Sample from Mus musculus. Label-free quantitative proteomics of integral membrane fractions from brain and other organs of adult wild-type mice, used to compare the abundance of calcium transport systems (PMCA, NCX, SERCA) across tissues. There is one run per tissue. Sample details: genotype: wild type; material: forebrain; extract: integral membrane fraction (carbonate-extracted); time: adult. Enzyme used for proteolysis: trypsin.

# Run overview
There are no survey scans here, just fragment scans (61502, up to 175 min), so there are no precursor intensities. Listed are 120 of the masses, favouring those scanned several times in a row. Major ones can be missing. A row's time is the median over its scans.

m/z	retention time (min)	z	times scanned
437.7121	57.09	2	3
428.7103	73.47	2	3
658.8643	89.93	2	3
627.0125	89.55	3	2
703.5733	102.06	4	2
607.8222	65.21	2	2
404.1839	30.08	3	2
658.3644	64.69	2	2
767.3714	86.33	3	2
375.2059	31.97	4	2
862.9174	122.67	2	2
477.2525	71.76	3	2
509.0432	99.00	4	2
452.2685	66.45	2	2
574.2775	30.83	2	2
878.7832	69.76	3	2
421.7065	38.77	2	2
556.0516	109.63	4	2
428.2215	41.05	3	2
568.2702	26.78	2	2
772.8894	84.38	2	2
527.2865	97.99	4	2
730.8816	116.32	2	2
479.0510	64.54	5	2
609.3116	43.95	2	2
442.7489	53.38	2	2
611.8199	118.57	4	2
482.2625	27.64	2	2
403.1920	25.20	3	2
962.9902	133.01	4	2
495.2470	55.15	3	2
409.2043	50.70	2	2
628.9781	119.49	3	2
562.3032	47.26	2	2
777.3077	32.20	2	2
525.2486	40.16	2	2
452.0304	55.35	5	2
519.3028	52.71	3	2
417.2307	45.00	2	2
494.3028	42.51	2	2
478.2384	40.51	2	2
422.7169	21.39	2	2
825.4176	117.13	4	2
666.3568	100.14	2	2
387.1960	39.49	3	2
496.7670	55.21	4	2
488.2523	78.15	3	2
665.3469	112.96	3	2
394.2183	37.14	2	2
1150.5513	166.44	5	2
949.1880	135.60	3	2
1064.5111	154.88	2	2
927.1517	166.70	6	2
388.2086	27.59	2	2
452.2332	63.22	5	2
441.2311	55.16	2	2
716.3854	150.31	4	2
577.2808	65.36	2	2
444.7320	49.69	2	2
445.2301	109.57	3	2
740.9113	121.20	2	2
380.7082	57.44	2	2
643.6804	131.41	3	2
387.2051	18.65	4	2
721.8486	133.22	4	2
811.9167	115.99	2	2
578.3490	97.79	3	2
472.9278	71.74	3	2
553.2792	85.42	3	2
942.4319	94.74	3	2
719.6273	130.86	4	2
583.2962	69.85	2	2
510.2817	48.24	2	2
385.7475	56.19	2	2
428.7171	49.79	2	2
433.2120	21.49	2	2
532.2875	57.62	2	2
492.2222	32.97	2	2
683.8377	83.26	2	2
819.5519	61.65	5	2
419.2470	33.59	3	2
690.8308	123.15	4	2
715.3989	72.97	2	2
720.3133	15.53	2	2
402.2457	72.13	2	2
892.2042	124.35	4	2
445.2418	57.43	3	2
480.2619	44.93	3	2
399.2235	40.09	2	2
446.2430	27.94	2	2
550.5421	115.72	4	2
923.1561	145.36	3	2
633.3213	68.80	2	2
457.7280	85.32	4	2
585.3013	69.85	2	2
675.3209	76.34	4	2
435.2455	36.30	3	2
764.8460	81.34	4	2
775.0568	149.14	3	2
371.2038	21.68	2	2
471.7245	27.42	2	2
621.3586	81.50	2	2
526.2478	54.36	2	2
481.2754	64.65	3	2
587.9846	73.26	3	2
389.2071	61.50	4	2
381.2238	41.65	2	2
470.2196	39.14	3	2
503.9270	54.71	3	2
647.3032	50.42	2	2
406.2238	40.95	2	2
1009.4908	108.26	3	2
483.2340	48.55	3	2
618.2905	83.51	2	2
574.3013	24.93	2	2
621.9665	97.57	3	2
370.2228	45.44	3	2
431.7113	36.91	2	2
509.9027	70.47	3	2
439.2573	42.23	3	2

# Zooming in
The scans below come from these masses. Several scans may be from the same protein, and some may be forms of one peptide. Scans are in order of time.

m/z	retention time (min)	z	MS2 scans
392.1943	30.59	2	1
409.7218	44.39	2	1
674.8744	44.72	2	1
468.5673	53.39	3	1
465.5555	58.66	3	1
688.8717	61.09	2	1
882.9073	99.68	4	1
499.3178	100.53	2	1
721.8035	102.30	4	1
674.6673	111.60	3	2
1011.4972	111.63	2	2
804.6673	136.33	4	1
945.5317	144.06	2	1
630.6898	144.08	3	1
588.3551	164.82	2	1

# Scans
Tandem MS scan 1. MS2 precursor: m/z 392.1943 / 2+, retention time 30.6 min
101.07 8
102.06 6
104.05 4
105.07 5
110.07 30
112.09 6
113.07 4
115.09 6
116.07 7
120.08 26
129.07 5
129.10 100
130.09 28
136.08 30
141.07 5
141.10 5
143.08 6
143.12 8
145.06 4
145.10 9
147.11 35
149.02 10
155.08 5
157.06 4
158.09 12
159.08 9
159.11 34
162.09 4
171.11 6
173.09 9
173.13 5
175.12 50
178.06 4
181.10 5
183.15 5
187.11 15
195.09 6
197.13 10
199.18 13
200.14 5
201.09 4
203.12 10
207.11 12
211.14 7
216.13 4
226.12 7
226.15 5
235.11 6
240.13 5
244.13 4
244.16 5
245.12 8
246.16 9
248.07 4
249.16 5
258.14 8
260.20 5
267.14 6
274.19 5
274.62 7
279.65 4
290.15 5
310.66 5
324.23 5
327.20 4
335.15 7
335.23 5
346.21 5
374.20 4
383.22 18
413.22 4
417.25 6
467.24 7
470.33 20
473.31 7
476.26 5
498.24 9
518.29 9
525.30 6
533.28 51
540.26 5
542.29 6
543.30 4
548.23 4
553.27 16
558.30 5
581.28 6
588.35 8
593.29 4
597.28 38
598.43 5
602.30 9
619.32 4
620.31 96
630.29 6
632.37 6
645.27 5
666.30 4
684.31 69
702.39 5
Fragment annotation: 104.05 imm M, 112.09 imm R-NH3, 120.08 imm F, 158.09 y1-NH3, 159.11 a2, 175.12 y1, 187.11 b2, 216.13 a3, 226.12 b3-H2O, 244.13 b3, 246.16 y2, 476.26 y4-CH4SO, 533.28 y5-CH4SO, 540.26 y4, 597.28 y5, 620.31 y6-CH4SO, 666.30 y6-H2O, 684.31 y6
Proposed peptide: VSGM[+15.9949]FAR
Conf.: 98%
Also possible: none found
Source protein: Vesicular inhibitory amino acid transporter (Slc32a1, O35633)

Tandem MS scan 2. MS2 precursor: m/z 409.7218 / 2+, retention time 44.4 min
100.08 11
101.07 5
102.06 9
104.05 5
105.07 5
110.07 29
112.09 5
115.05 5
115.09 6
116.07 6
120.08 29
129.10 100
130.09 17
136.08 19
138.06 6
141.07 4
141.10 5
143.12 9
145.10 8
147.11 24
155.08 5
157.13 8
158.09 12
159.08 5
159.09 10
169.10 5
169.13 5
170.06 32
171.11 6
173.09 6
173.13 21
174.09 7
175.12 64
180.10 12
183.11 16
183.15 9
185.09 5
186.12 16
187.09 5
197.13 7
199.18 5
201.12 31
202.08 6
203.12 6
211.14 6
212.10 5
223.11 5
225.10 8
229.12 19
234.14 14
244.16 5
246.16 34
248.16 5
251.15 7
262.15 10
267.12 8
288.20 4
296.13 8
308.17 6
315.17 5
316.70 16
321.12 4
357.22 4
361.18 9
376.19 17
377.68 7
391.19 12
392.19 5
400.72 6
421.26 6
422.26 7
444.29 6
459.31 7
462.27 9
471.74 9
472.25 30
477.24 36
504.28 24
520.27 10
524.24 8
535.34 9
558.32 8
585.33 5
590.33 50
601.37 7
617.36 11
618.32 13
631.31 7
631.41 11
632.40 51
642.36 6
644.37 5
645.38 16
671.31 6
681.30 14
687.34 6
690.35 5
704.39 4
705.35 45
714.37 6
Fragment annotation: 102.06 imm E, 112.09 imm R-NH3, 158.09 y1-NH3, 174.09 a2, 175.12 y1, 202.08 b2, 262.15 y2, 315.17 b3, 391.19 y3, 400.72 parent-H2O++, 504.28 y4, 617.36 y5, 704.39 y6
Proposed peptide: NSLLESR
Conf.: 90%
Also possible: none found
Source protein: IQ motif and SEC7 domain-containing protein 3 (Iqsec3, Q3TES0)
Likely also present: LDLTSNR, charge 2, m/z 409.72; its peaks: 229.12 b2, 376.19 y3, 477.24 y4, 590.33 y5, 705.35 y6

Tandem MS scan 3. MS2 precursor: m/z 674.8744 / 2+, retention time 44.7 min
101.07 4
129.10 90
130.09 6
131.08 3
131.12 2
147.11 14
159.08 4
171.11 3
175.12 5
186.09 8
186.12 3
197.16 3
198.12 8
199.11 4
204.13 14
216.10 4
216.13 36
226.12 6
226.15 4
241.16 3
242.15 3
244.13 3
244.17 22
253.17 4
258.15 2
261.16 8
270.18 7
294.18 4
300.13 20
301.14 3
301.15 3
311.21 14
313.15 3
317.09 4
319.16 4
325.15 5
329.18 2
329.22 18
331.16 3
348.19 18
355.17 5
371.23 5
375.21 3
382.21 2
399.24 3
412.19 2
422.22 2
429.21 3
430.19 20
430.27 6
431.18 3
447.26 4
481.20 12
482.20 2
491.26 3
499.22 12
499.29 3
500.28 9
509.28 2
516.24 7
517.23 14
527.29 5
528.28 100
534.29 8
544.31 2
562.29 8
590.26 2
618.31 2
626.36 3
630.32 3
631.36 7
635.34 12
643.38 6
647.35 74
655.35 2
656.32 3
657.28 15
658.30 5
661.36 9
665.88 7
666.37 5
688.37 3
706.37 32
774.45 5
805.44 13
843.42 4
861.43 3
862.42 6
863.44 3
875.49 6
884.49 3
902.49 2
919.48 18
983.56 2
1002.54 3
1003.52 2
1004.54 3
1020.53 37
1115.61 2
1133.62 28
Fragment annotation: 129.10 y1-H2O, 130.09 y1-NH3, 147.11 y1, 198.12 b2-H2O, 199.11 b2-NH3, 216.13 b2, 244.13 y2-NH3, 261.16 y2, 301.15 int(VSN), 311.21 b3-H2O, 329.18 int(LTN), 329.22 b3, 331.16 y3-NH3, 348.19 y3, 430.27 b4, 527.29 b5-NH3, 534.29 y5, 544.31 b5, 618.31 y6-NH3, 631.36 y12++, 635.34 y6, 643.38 b6, 665.88 parent-H2O++, 688.37 y7-H2O, 706.37 y7, 805.44 y8, 884.49 b9-H2O, 902.49 b9, 919.48 y9, 983.56 b10-H2O, 1020.53 y10, 1115.61 y11-H2O, 1133.62 y11
Proposed peptide: SKLTNVATSVSNK
Conf.: 99%
Also possible: none found
Source protein: Vesicular inhibitory amino acid transporter (Slc32a1, O35633)

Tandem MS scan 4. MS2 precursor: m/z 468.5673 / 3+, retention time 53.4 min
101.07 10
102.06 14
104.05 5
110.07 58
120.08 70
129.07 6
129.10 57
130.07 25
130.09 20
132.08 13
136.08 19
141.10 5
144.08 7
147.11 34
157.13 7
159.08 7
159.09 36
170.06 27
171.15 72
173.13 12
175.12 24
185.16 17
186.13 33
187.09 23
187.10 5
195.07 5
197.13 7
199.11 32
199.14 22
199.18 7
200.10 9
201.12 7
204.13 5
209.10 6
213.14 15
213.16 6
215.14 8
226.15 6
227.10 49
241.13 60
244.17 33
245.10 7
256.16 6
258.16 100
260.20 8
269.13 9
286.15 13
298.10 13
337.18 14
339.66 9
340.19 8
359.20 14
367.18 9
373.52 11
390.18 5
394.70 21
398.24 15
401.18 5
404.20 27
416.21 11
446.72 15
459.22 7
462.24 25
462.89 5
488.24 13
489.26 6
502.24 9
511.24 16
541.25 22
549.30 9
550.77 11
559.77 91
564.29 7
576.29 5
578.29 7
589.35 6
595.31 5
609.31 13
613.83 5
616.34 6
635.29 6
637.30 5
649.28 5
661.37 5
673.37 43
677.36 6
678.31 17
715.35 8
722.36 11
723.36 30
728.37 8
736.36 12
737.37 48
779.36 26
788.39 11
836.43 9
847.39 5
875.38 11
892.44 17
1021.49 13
Fragment annotation: 102.06 imm E, 110.07 imm H, 129.10 y1-H2O, 130.09 y1-NH3, 147.11 y1, 159.09 imm W, 226.15 y2-H2O, 244.17 y2, 258.16 a2, 286.15 b2, 339.66 y5++, 340.19 int(PEI), 373.52 y9+++, 390.18 y6++, 404.20 y3, 446.72 y7++, 462.89 parent-NH3+++, 502.24 y8-H2O++, 511.24 y8++, 541.25 y4, 550.77 y9-H2O++, 559.77 y9++, 578.29 int(PEITH), 609.31 y10++, 678.31 y5, 715.35 int(PEITHH), 779.36 y6, 892.44 y7, 1021.49 y8
Proposed peptide: WVPEITHHC[+57.0215]PK
Conf.: 99%
Also possible: none found
Source protein: Cell division control protein 42 homolog (Cdc42, P60766)

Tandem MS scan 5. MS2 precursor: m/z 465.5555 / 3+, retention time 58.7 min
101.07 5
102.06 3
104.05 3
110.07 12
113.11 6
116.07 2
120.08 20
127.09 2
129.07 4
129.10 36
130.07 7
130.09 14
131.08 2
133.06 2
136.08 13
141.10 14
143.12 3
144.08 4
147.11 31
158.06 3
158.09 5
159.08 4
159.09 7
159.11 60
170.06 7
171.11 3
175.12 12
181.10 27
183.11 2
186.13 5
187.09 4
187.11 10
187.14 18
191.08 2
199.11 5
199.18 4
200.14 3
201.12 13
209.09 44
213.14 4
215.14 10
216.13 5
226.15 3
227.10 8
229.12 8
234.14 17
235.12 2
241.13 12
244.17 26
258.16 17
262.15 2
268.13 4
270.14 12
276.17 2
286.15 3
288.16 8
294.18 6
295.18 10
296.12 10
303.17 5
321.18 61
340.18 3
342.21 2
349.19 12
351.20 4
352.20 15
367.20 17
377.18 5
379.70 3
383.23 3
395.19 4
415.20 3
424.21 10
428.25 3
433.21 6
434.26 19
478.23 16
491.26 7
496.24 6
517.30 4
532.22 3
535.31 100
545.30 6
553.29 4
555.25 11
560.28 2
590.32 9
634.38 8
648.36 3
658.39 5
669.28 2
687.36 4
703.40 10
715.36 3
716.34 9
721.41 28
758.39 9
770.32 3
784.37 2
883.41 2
Fragment annotation: 102.06 imm E, 110.07 imm H, 129.10 y1-H2O, 130.09 y1-NH3, 147.11 y1, 159.09 imm W, 226.15 y2-H2O, 244.17 y2, 258.16 a2, 286.15 b2, 532.22 y4, 555.25 y9++, 669.28 y5, 770.32 y6, 883.41 y7
Proposed peptide: WVPEITHHC[+47.9847]PK
Conf.: 40%
Also possible: none found
Source protein: Cell division control protein 42 homolog (Cdc42, P60766), if the peptide is right

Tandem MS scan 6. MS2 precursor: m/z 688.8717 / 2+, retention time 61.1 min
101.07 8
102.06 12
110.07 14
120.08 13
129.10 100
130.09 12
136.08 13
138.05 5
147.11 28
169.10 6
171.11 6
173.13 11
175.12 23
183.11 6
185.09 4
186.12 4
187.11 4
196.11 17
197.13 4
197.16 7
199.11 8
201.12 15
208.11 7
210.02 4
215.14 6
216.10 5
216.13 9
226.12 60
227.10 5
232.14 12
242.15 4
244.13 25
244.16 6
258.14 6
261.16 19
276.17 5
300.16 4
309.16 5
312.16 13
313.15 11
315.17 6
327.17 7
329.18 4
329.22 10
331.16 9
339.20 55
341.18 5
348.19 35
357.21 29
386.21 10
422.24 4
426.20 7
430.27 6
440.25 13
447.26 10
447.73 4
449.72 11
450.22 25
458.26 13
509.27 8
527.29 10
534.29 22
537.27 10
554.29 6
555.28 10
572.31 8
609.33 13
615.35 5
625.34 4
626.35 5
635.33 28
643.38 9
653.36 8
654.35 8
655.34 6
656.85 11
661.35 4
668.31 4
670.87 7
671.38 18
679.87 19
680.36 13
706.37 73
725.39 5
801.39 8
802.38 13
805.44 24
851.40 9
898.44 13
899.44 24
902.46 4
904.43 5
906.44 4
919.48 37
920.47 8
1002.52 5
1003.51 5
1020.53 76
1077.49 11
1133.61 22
Compared with scan 3, the neutral mass is about 27.99 Da heavier. The peaks in common include that scan's y3, y5, y6, y7, y8, y9, y10 and y11. Shifted by that mass: that scan's b2 to 244.13, b3 to 357.21, b4 to 458.26, b5 to 572.31, b6 to 671.38.
Fragment annotation: 129.10 y1-H2O, 130.09 y1-NH3, 147.11 y1, 169.10 int(SV-H2O), 171.11 int(VA), 187.11 int(SV), 197.13 int(LT-H2O), 215.14 int(LT), 216.10 int(TN), 216.13 a2, 226.12 b2-H2O, 227.10 b2-NH3, 244.13 b2, 261.16 y2, 315.17 int(TNV), 329.18 int(LTN), 329.22 a3, 331.16 y3-NH3, 339.20 b3-H2O, 348.19 y3, 357.21 b3, 386.21 int(TNVA), 430.27 a4, 440.25 b4-H2O, 447.26 y4, 458.26 b4, 534.29 y5, 554.29 b5-H2O, 555.28 b5-NH3, 572.31 b5, 635.33 y6, 643.38 a6, 653.36 b6-H2O, 654.35 b6-NH3, 671.38 b6, 679.87 parent-H2O++, 680.36 parent-NH3++, 706.37 y7, 725.39 b7-NH3, 805.44 y8, 902.46 y9-NH3, 919.48 y9, 1002.52 y10-H2O, 1003.51 y10-NH3, 1020.53 y10, 1133.61 y11
Proposed peptide: [+27.9949]-SKLTNVATSVSNK
Conf.: 85%
Also possible: none found
Source protein: Vesicular inhibitory amino acid transporter (Slc32a1, O35633)

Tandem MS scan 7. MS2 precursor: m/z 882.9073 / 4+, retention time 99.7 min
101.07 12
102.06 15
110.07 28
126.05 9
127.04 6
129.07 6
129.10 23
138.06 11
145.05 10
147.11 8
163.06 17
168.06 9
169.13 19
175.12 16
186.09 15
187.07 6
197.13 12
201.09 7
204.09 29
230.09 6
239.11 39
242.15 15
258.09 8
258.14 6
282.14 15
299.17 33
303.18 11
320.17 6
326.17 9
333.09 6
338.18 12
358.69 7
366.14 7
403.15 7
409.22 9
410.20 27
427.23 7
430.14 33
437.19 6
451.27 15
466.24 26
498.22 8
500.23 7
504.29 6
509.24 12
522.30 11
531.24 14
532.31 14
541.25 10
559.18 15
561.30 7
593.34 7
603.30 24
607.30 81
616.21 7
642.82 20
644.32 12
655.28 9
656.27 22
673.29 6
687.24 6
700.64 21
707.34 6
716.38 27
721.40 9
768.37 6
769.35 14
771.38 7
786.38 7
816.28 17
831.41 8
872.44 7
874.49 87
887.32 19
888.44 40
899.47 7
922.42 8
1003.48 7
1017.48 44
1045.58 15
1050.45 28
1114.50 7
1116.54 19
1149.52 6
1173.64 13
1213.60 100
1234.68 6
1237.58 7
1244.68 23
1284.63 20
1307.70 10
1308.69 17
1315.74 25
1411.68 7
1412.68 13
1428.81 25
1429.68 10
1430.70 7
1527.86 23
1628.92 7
Fragment annotation: 101.07 a1, 102.06 imm E, 110.07 imm H, 129.07 int(GA), 169.13 int(PV-CO), 175.12 y1, 186.09 b2, 187.07 int(EG), 197.13 int(PV), 201.09 int(AE), 230.09 int(PC[+57.0215]-CO), 242.15 int(LQ), 258.09 int(PC[+57.0215]), 282.14 b3-NH3, 299.17 b3, 303.18 y2, 326.17 int(PVE), 333.09 int(C[+57.0215]GD), 358.69 y5++, 403.15 int(SEGE), 409.22 b4-H2O, 410.20 b4-NH3, 427.23 b4, 430.14 int(PC[+57.0215]GD), 466.24 y3, 498.22 int(PVEGD), 500.23 y8-H2O++, 509.24 y8++, 541.25 b5-NH3, 559.18 int(PC[+57.0215]GDE), 603.30 y4, 607.30 y10++, 616.21 int(PC[+57.0215]GDEG), 642.82 y11++, 655.28 b6-H2O, 656.27 b6-NH3, 673.29 b6, 700.64 y19+++, 707.34 y12++, 716.38 y5, 768.37 b7-H2O, 769.35 b7-NH3, 771.38 y14++, 786.38 b7, 831.41 y6, 888.44 y7, 899.47 b8, 1017.48 y8, 1050.45 y19++, 1116.54 y9, 1149.52 b22-H2O++, 1213.60 y10, 1284.63 y11, 1411.68 b13-H2O, 1412.68 b13-NH3, 1429.68 b13
Proposed peptide: QGLQMDILKSEGEPC[+57.0215]GDEGAEAPVEGDIHYQR
Conf.: 99%
Also possible: none found
Source protein: Vesicular inhibitory amino acid transporter (Slc32a1, O35633)

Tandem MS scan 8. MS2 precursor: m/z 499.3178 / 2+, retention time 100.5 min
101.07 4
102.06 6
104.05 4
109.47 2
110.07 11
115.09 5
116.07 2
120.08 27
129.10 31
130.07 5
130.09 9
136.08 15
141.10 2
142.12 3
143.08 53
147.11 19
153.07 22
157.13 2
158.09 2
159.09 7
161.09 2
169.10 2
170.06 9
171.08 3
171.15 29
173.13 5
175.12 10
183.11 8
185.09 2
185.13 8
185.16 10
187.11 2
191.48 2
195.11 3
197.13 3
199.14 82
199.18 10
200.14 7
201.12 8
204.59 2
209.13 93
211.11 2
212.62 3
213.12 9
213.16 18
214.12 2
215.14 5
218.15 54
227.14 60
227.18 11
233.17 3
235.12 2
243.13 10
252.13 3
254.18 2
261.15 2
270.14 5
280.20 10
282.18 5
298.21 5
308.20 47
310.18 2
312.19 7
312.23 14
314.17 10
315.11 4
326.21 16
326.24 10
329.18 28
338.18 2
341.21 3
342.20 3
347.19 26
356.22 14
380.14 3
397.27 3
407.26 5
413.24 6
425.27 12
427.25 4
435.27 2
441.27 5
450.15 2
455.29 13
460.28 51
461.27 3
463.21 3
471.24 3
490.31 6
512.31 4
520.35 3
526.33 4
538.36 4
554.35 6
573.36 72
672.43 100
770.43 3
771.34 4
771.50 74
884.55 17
Fragment annotation: 102.06 imm E, 129.10 y1-H2O, 130.09 y1-NH3, 147.11 y1, 199.18 a2, 200.14 y2-H2O, 201.12 y2-NH3, 218.15 y2, 227.18 b2, 312.19 int(LTP), 314.17 int(IEA), 329.18 y3-H2O, 347.19 y3, 356.22 int(LIE), 407.26 b4-H2O, 460.28 y4, 490.31 parent-H2O++, 520.35 b5-H2O, 538.36 b5, 573.36 y5, 884.55 y8
Proposed peptide: LLTPLIEAK
Conf.: 40%
Also possible: LLTPLEIAK (prob. 35%)

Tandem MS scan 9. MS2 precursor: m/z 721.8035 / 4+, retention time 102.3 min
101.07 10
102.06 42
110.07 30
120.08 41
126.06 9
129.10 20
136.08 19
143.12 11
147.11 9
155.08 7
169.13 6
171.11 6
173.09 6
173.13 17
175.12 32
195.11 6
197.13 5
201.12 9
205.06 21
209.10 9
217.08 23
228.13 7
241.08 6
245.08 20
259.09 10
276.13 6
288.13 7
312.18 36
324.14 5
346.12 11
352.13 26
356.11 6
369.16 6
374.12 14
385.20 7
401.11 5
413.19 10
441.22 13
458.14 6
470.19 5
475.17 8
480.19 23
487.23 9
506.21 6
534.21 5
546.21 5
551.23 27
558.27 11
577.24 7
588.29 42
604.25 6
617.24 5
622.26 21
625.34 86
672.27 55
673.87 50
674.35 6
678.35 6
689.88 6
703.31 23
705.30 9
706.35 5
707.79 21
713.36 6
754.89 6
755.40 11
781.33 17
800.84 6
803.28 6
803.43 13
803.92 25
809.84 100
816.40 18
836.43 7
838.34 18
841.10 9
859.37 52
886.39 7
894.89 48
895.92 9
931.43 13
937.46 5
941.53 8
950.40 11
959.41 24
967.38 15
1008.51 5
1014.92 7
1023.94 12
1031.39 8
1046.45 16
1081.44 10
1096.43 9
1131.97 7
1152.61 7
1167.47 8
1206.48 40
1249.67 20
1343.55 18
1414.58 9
Fragment annotation: 101.07 imm Q, 102.06 imm E, 110.07 imm H, 120.08 imm F, 143.12 int(AV-CO), 155.08 int(AT-H2O), 171.11 int(AV), 173.09 int(AT), 175.12 y1, 205.06 b2, 209.10 int(AH), 217.08 int(TD), 228.13 int(AVG), 241.08 int(EE-H2O), 245.08 int(DE), 259.09 int(EE), 276.13 int(FQ), 288.13 b3-CH4SO, 312.18 y2, 324.14 a3, 346.12 int(TDE), 352.13 b3, 356.11 int(DEE-H2O), 374.12 int(DEE), 413.19 int(GFAH), 441.22 y3, 475.17 int(TDEE), 480.19 b4, 487.23 b5-CH4SO, 534.21 b5-NH3, 551.23 b5, 558.27 b6-CH4SO, 588.29 y4, 604.25 b6-H2O, 622.26 b6, 672.27 y10++, 703.31 y5, 705.30 b7-H2O, 707.79 y11++, 781.33 y12++, 800.84 y13-H2O++, 809.84 y13++, 816.40 y6, 838.34 b8, 859.37 y14++, 886.39 y15-NH3++, 894.89 y15++, 931.43 y7, 950.40 y16-H2O++, 959.41 y16++, 967.38 b9, 1014.92 y17-H2O++, 1023.94 y17++, 1046.45 y8, 1081.44 y18++, 1096.43 b10, 1131.97 y19++, 1167.47 b11, 1206.48 y9, 1343.55 y10, 1414.58 y11
Proposed peptide: M[+15.9949]GFQAATDEEAVGFAHC[+57.0215]DDLDFEHR
Conf.: 99%
Also possible: none found
Source protein: Vesicular inhibitory amino acid transporter (Slc32a1, O35633)

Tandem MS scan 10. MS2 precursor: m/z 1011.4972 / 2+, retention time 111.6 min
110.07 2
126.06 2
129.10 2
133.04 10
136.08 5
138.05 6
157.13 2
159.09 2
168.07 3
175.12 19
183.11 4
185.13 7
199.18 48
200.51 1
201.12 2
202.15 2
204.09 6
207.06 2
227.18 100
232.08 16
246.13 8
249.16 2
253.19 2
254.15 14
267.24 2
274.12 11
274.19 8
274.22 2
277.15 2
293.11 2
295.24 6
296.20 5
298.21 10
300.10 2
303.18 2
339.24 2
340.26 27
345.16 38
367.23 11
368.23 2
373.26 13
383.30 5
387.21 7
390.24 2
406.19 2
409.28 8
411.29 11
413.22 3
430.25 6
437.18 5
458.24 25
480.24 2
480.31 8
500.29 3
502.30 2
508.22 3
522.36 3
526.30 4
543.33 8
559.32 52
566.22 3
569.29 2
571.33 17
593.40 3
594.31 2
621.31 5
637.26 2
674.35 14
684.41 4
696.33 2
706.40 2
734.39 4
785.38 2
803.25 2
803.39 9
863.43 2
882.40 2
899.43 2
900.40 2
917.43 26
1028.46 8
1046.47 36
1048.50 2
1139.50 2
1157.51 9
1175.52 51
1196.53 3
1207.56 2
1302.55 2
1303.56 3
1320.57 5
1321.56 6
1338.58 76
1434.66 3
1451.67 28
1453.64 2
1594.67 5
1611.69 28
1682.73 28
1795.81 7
Fragment annotation: 133.04 imm C(cam), 136.08 imm Y, 157.13 int(IA-CO), 175.12 y1, 185.13 int(IA), 199.18 a2, 227.18 b2, 232.08 int(AC[+57.0215]), 246.13 int(C[+57.0215]L-CO), 249.16 int(LY-CO), 274.12 int(C[+57.0215]L), 274.19 y2, 277.15 int(LY), 293.11 int(YE), 298.21 int(LIA), 340.26 b3, 345.16 int(IAC[+57.0215]), 373.26 y3, 383.30 a4, 406.19 int(LYE), 411.29 b4, 437.18 int(C[+57.0215]LY), 458.24 int(LIAC[+57.0215]), 502.30 y4, 508.22 int(AC[+57.0215]LY), 543.33 a5, 559.32 y5, 566.22 int(C[+57.0215]LYE), 571.33 b5, 674.35 y6, 684.41 b6, 785.38 y7-H2O, 803.39 y7, 900.40 y8-NH3, 917.43 y8, 1028.46 y9-H2O, 1046.47 y9, 1157.51 y10-H2O, 1175.52 y10, 1320.57 y11-H2O, 1321.56 y11-NH3, 1338.58 y11, 1451.67 y12, 1594.67 y13-NH3, 1611.69 y13, 1682.73 y14, 1795.81 y15
Proposed peptide: ILIAC[+57.0215]LYEENEDGEVVR
Conf.: 99%
Also possible: none found
Source protein: Vesicular inhibitory amino acid transporter (Slc32a1, O35633)

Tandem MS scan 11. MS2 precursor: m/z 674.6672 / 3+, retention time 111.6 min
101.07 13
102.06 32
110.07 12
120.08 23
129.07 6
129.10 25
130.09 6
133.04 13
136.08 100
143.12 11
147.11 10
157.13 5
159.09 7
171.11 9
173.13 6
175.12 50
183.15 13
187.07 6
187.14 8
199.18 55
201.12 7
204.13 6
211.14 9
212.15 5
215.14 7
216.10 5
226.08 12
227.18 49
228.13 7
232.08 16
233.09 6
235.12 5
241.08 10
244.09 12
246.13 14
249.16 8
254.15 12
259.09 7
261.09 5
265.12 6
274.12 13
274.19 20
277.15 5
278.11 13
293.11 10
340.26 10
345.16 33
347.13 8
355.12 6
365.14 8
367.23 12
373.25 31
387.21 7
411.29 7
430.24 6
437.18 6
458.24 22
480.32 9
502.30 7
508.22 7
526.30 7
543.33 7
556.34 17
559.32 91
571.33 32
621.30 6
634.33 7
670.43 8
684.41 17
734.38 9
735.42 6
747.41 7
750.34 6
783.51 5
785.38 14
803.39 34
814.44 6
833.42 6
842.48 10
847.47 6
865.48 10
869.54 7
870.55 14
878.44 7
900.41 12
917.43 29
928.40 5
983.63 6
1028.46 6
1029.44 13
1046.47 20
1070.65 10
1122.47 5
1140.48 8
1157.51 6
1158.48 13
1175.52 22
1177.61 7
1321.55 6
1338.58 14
Same neutral mass as scan 10, at another charge and at about the same time. Recurring here: that scan's y3, y4, y5, y7, y8, y9, y10 and y11.
Fragment annotation: 102.06 imm E, 133.04 imm C(cam), 136.08 imm Y, 175.12 y1, 187.07 int(GE), 199.18 a2, 216.10 int(EN-CO), 226.08 int(EN-H2O), 227.18 b2, 232.08 int(AC[+57.0215]), 241.08 int(EE-H2O), 244.09 int(EN), 246.13 int(C[+57.0215]L-CO), 249.16 int(LY-CO), 259.09 int(EE), 265.12 int(YE-CO), 274.12 int(C[+57.0215]L), 274.19 y2, 277.15 int(LY), 293.11 int(YE), 340.26 b3, 345.16 int(IAC[+57.0215]), 373.25 y3, 411.29 b4, 437.18 int(C[+57.0215]LY), 458.24 int(LIAC[+57.0215]), 502.30 y4, 508.22 int(AC[+57.0215]LY), 543.33 a5, 559.32 y5, 571.33 b5, 684.41 b6, 785.38 y7-H2O, 803.39 y7, 847.47 b7, 900.41 y8-NH3, 917.43 y8, 1028.46 y9-H2O, 1029.44 y9-NH3, 1046.47 y9, 1157.51 y10-H2O, 1158.48 y10-NH3, 1175.52 y10, 1321.55 y11-NH3, 1338.58 y11
Proposed peptide: ILIAC[+57.0215]LYEENEDGEVVR
Conf.: 99%
Also possible: none found
Source protein: Vesicular inhibitory amino acid transporter (Slc32a1, O35633)

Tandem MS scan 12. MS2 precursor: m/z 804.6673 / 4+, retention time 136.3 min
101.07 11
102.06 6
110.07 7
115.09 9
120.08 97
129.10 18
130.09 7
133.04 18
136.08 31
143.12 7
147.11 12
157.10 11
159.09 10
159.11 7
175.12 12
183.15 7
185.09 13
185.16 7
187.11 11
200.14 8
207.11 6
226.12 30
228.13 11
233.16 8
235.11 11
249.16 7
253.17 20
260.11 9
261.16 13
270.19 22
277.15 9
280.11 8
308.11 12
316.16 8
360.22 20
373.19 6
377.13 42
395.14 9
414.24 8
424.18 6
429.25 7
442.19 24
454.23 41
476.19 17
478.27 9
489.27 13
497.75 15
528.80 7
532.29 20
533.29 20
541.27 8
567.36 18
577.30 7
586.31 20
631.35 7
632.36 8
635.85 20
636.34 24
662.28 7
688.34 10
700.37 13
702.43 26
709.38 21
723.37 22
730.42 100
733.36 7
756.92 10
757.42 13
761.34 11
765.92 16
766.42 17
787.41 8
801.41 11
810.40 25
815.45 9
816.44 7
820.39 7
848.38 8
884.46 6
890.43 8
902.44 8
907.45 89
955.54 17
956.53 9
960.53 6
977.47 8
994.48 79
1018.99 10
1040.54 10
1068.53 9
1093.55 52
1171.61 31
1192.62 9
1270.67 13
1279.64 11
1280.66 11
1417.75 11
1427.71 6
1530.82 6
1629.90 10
Fragment annotation: 101.07 imm Q, 102.06 imm E, 120.08 imm F, 129.10 y1-H2O, 130.09 y1-NH3, 133.04 imm C(cam), 136.08 imm Y, 147.11 y1, 157.10 int(SP-CO), 159.11 int(SV-CO), 175.12 b3-H2O++, 185.09 int(SP), 187.11 int(SV), 207.11 int(FS-CO), 226.12 int(PQ), 233.16 int(FL-CO), 235.11 int(FS), 253.17 b2-NH3, 260.11 int(VC[+57.0215]), 261.16 int(FL), 270.19 b2, 280.11 int(C[+57.0215]F-CO), 308.11 int(C[+57.0215]F), 360.22 y3, 373.19 int(LVC[+57.0215]), 377.13 int(C[+57.0215]FS-H2O), 395.14 int(C[+57.0215]FS), 414.24 b7++, 442.19 int(PQTD), 454.23 y8++, 478.27 b8++, 489.27 y4, 497.75 y9++, 528.80 b9++, 541.27 int(PQTDV), 567.36 b5, 577.30 b10-H2O++, 586.31 b10++, 635.85 b11++, 636.34 y5, 700.37 b12-H2O++, 702.43 a6, 709.38 b12++, 723.37 y6, 730.42 b6, 756.92 b13-H2O++, 757.42 b13-NH3++, 765.92 b13++, 766.42 b13++ isotope, 810.40 y7, 815.45 b14++, 890.43 y8-NH3, 907.45 y8, 955.54 b8, 994.48 y9, 1093.55 y10, 1171.61 b10, 1192.62 y11, 1270.67 b11, 1279.64 y12, 1417.75 b12, 1530.82 b13, 1629.90 b14
Proposed peptide: LRPLSYPQTDVFLVC[+57.0215]FSVVSPSSFENVK
Conf.: 99%
Also possible: none found
Source protein: Cell division control protein 42 homolog (Cdc42, P60766)

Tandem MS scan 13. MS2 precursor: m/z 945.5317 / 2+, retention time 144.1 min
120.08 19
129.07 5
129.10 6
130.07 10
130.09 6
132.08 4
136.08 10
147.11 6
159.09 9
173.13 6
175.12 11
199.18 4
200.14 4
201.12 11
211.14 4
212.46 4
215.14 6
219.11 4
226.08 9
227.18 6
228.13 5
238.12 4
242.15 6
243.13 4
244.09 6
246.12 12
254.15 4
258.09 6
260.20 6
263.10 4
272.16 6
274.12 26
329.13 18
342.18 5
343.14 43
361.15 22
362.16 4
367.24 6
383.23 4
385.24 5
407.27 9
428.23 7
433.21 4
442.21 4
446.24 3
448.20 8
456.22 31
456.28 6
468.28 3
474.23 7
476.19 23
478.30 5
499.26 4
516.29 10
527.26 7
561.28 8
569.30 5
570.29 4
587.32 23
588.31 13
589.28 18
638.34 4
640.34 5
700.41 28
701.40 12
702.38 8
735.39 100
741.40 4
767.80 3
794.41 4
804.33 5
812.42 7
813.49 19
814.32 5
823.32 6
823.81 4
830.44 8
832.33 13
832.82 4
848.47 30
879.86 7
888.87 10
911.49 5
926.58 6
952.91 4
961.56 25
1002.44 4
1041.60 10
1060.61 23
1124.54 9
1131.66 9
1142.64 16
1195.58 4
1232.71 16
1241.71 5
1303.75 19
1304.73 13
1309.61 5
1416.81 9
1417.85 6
Fragment annotation: 120.08 imm F, 129.10 y1-H2O, 130.09 y1-NH3, 147.11 y1, 159.09 imm W, 173.13 int(SI-CO), 199.18 int(II-CO), 201.12 int(SI), 211.14 int(LP), 219.11 int(AF), 227.18 int(II), 246.12 a2, 254.15 int(TAV-H2O), 260.20 y2, 272.16 int(TAV), 274.12 b2, 329.13 int(PC[+57.0215]A), 343.14 b3-H2O, 361.15 b3, 385.24 int(SIIA), 407.27 y3, 442.21 int(LPC[+57.0215]A), 446.24 a4, 456.22 b4-H2O, 474.23 b4, 476.19 int(PC[+57.0215]AF), 478.30 y4, 569.30 b5-H2O, 587.32 b5, 589.28 int(PC[+57.0215]AFL), 638.34 y5, 640.34 b6-H2O, 700.41 y13-NH3++, 735.39 y6, 741.40 b7-H2O, 812.42 b8-H2O, 830.44 b8, 848.47 y7, 911.49 b9-H2O, 961.56 y8, 1060.61 y9, 1131.66 y10, 1232.71 y11, 1303.75 y12, 1416.81 y13
Proposed peptide: SWSIIATAVLLPC[+57.0215]AFLK
Conf.: 99%
Also possible: none found
Source protein: Vesicular inhibitory amino acid transporter (Slc32a1, O35633)

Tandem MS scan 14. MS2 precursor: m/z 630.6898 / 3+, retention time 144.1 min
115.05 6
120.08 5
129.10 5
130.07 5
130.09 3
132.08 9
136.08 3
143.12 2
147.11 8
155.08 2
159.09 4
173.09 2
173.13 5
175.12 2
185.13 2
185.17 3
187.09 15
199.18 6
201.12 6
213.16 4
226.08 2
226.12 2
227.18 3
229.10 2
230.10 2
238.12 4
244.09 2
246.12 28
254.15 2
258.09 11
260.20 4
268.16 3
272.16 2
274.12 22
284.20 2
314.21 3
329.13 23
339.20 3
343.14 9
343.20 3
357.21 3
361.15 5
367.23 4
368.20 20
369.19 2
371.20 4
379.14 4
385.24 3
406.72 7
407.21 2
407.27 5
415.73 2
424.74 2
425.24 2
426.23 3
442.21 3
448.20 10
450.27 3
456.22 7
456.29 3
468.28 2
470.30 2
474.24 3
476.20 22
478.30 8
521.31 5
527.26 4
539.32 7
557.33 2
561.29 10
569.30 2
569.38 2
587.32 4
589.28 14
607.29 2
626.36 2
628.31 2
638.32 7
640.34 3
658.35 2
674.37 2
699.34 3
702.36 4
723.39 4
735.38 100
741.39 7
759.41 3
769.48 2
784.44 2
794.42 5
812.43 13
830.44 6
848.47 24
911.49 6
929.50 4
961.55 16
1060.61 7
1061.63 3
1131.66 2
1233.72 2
Same neutral mass as scan 13, in a different charge state and at about the same time. Recurring here: scan 13's y3, y4, y5, y6, y7, y8, y9 and y10.
Fragment annotation: 120.08 imm F, 129.10 y1-H2O, 130.09 y1-NH3, 147.11 y1, 155.08 int(AT-H2O), 159.09 imm W, 173.09 int(AT), 173.13 int(SI-CO), 185.13 int(IA), 185.17 int(VL-CO), 199.18 int(II-CO), 201.12 int(SI), 213.16 int(VL), 227.18 int(II), 230.10 int(PC[+57.0215]-CO), 246.12 a2, 254.15 int(TAV-H2O), 258.09 int(PC[+57.0215]), 260.20 y2, 272.16 int(TAV), 274.12 b2, 284.20 int(AVL), 314.21 int(SII), 329.13 int(PC[+57.0215]A), 343.14 b3-H2O, 343.20 int(ATAV), 361.15 b3, 368.20 y6++, 379.14 int(C[+57.0215]AF), 385.24 int(SIIA), 407.27 y3, 424.74 y7++, 442.21 int(LPC[+57.0215]A), 456.22 b4-H2O, 474.24 b4, 476.20 int(PC[+57.0215]AF), 478.30 y4, 569.30 b5-H2O, 587.32 b5, 589.28 int(PC[+57.0215]AFL), 638.32 y5, 640.34 b6-H2O, 658.35 b6, 735.38 y6, 741.39 b7-H2O, 759.41 b7, 812.43 b8-H2O, 830.44 b8, 848.47 y7, 911.49 b9-H2O, 929.50 b9, 961.55 y8, 1060.61 y9, 1131.66 y10
Proposed peptide: SWSIIATAVLLPC[+57.0215]AFLK
Conf.: 99%
Also possible: none found
Source protein: Vesicular inhibitory amino acid transporter (Slc32a1, O35633)

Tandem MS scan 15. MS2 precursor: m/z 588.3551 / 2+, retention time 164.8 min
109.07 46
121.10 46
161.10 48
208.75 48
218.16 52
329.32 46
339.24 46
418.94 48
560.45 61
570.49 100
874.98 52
Fragment annotation: nothing assigned
Proposed peptide: no peptide assigned

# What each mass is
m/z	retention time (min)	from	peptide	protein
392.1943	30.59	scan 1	VSGM[+15.9949]FAR	Slc32a1
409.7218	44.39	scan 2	NSLLESR	Iqsec3
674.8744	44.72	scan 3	SKLTNVATSVSNK	Slc32a1
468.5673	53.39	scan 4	WVPEITHHC[+57.0215]PK	Cdc42
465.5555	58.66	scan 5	WVPEITHHC[+47.9847]PK (only a guess)	Cdc42, if the peptide is right
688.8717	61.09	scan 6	[+27.9949]-SKLTNVATSVSNK	Slc32a1
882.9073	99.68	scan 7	QGLQMDILKSEGEPC[+57.0215]GDEGAEAPVEGDIHYQR	Slc32a1
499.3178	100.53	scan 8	LLTPLIEAK (only a guess)	-
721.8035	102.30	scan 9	M[+15.9949]GFQAATDEEAVGFAHC[+57.0215]DDLDFEHR	Slc32a1
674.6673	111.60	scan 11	ILIAC[+57.0215]LYEENEDGEVVR	Slc32a1
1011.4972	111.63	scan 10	ILIAC[+57.0215]LYEENEDGEVVR	Slc32a1
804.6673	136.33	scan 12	LRPLSYPQTDVFLVC[+57.0215]FSVVSPSSFENVK	Cdc42
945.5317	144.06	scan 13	SWSIIATAVLLPC[+57.0215]AFLK	Slc32a1
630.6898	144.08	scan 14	SWSIIATAVLLPC[+57.0215]AFLK	Slc32a1
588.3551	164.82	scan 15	unassigned	-

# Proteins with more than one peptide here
- Scans 1, 3, 6, 7, 9, 10, 11, 13 and 14: 6 peptides of Vesicular inhibitory amino acid transporter (Slc32a1, O35633). These scans cover residues 7-19, 24-87, 165-181 and 242-258 of its 525 residues.
- Scans 4 and 12: 2 peptides of Cell division control protein 42 homolog (Cdc42, P60766). These scans cover residues 67-94 and 97-107 of its 191 residues. Scan 5 may belong here too.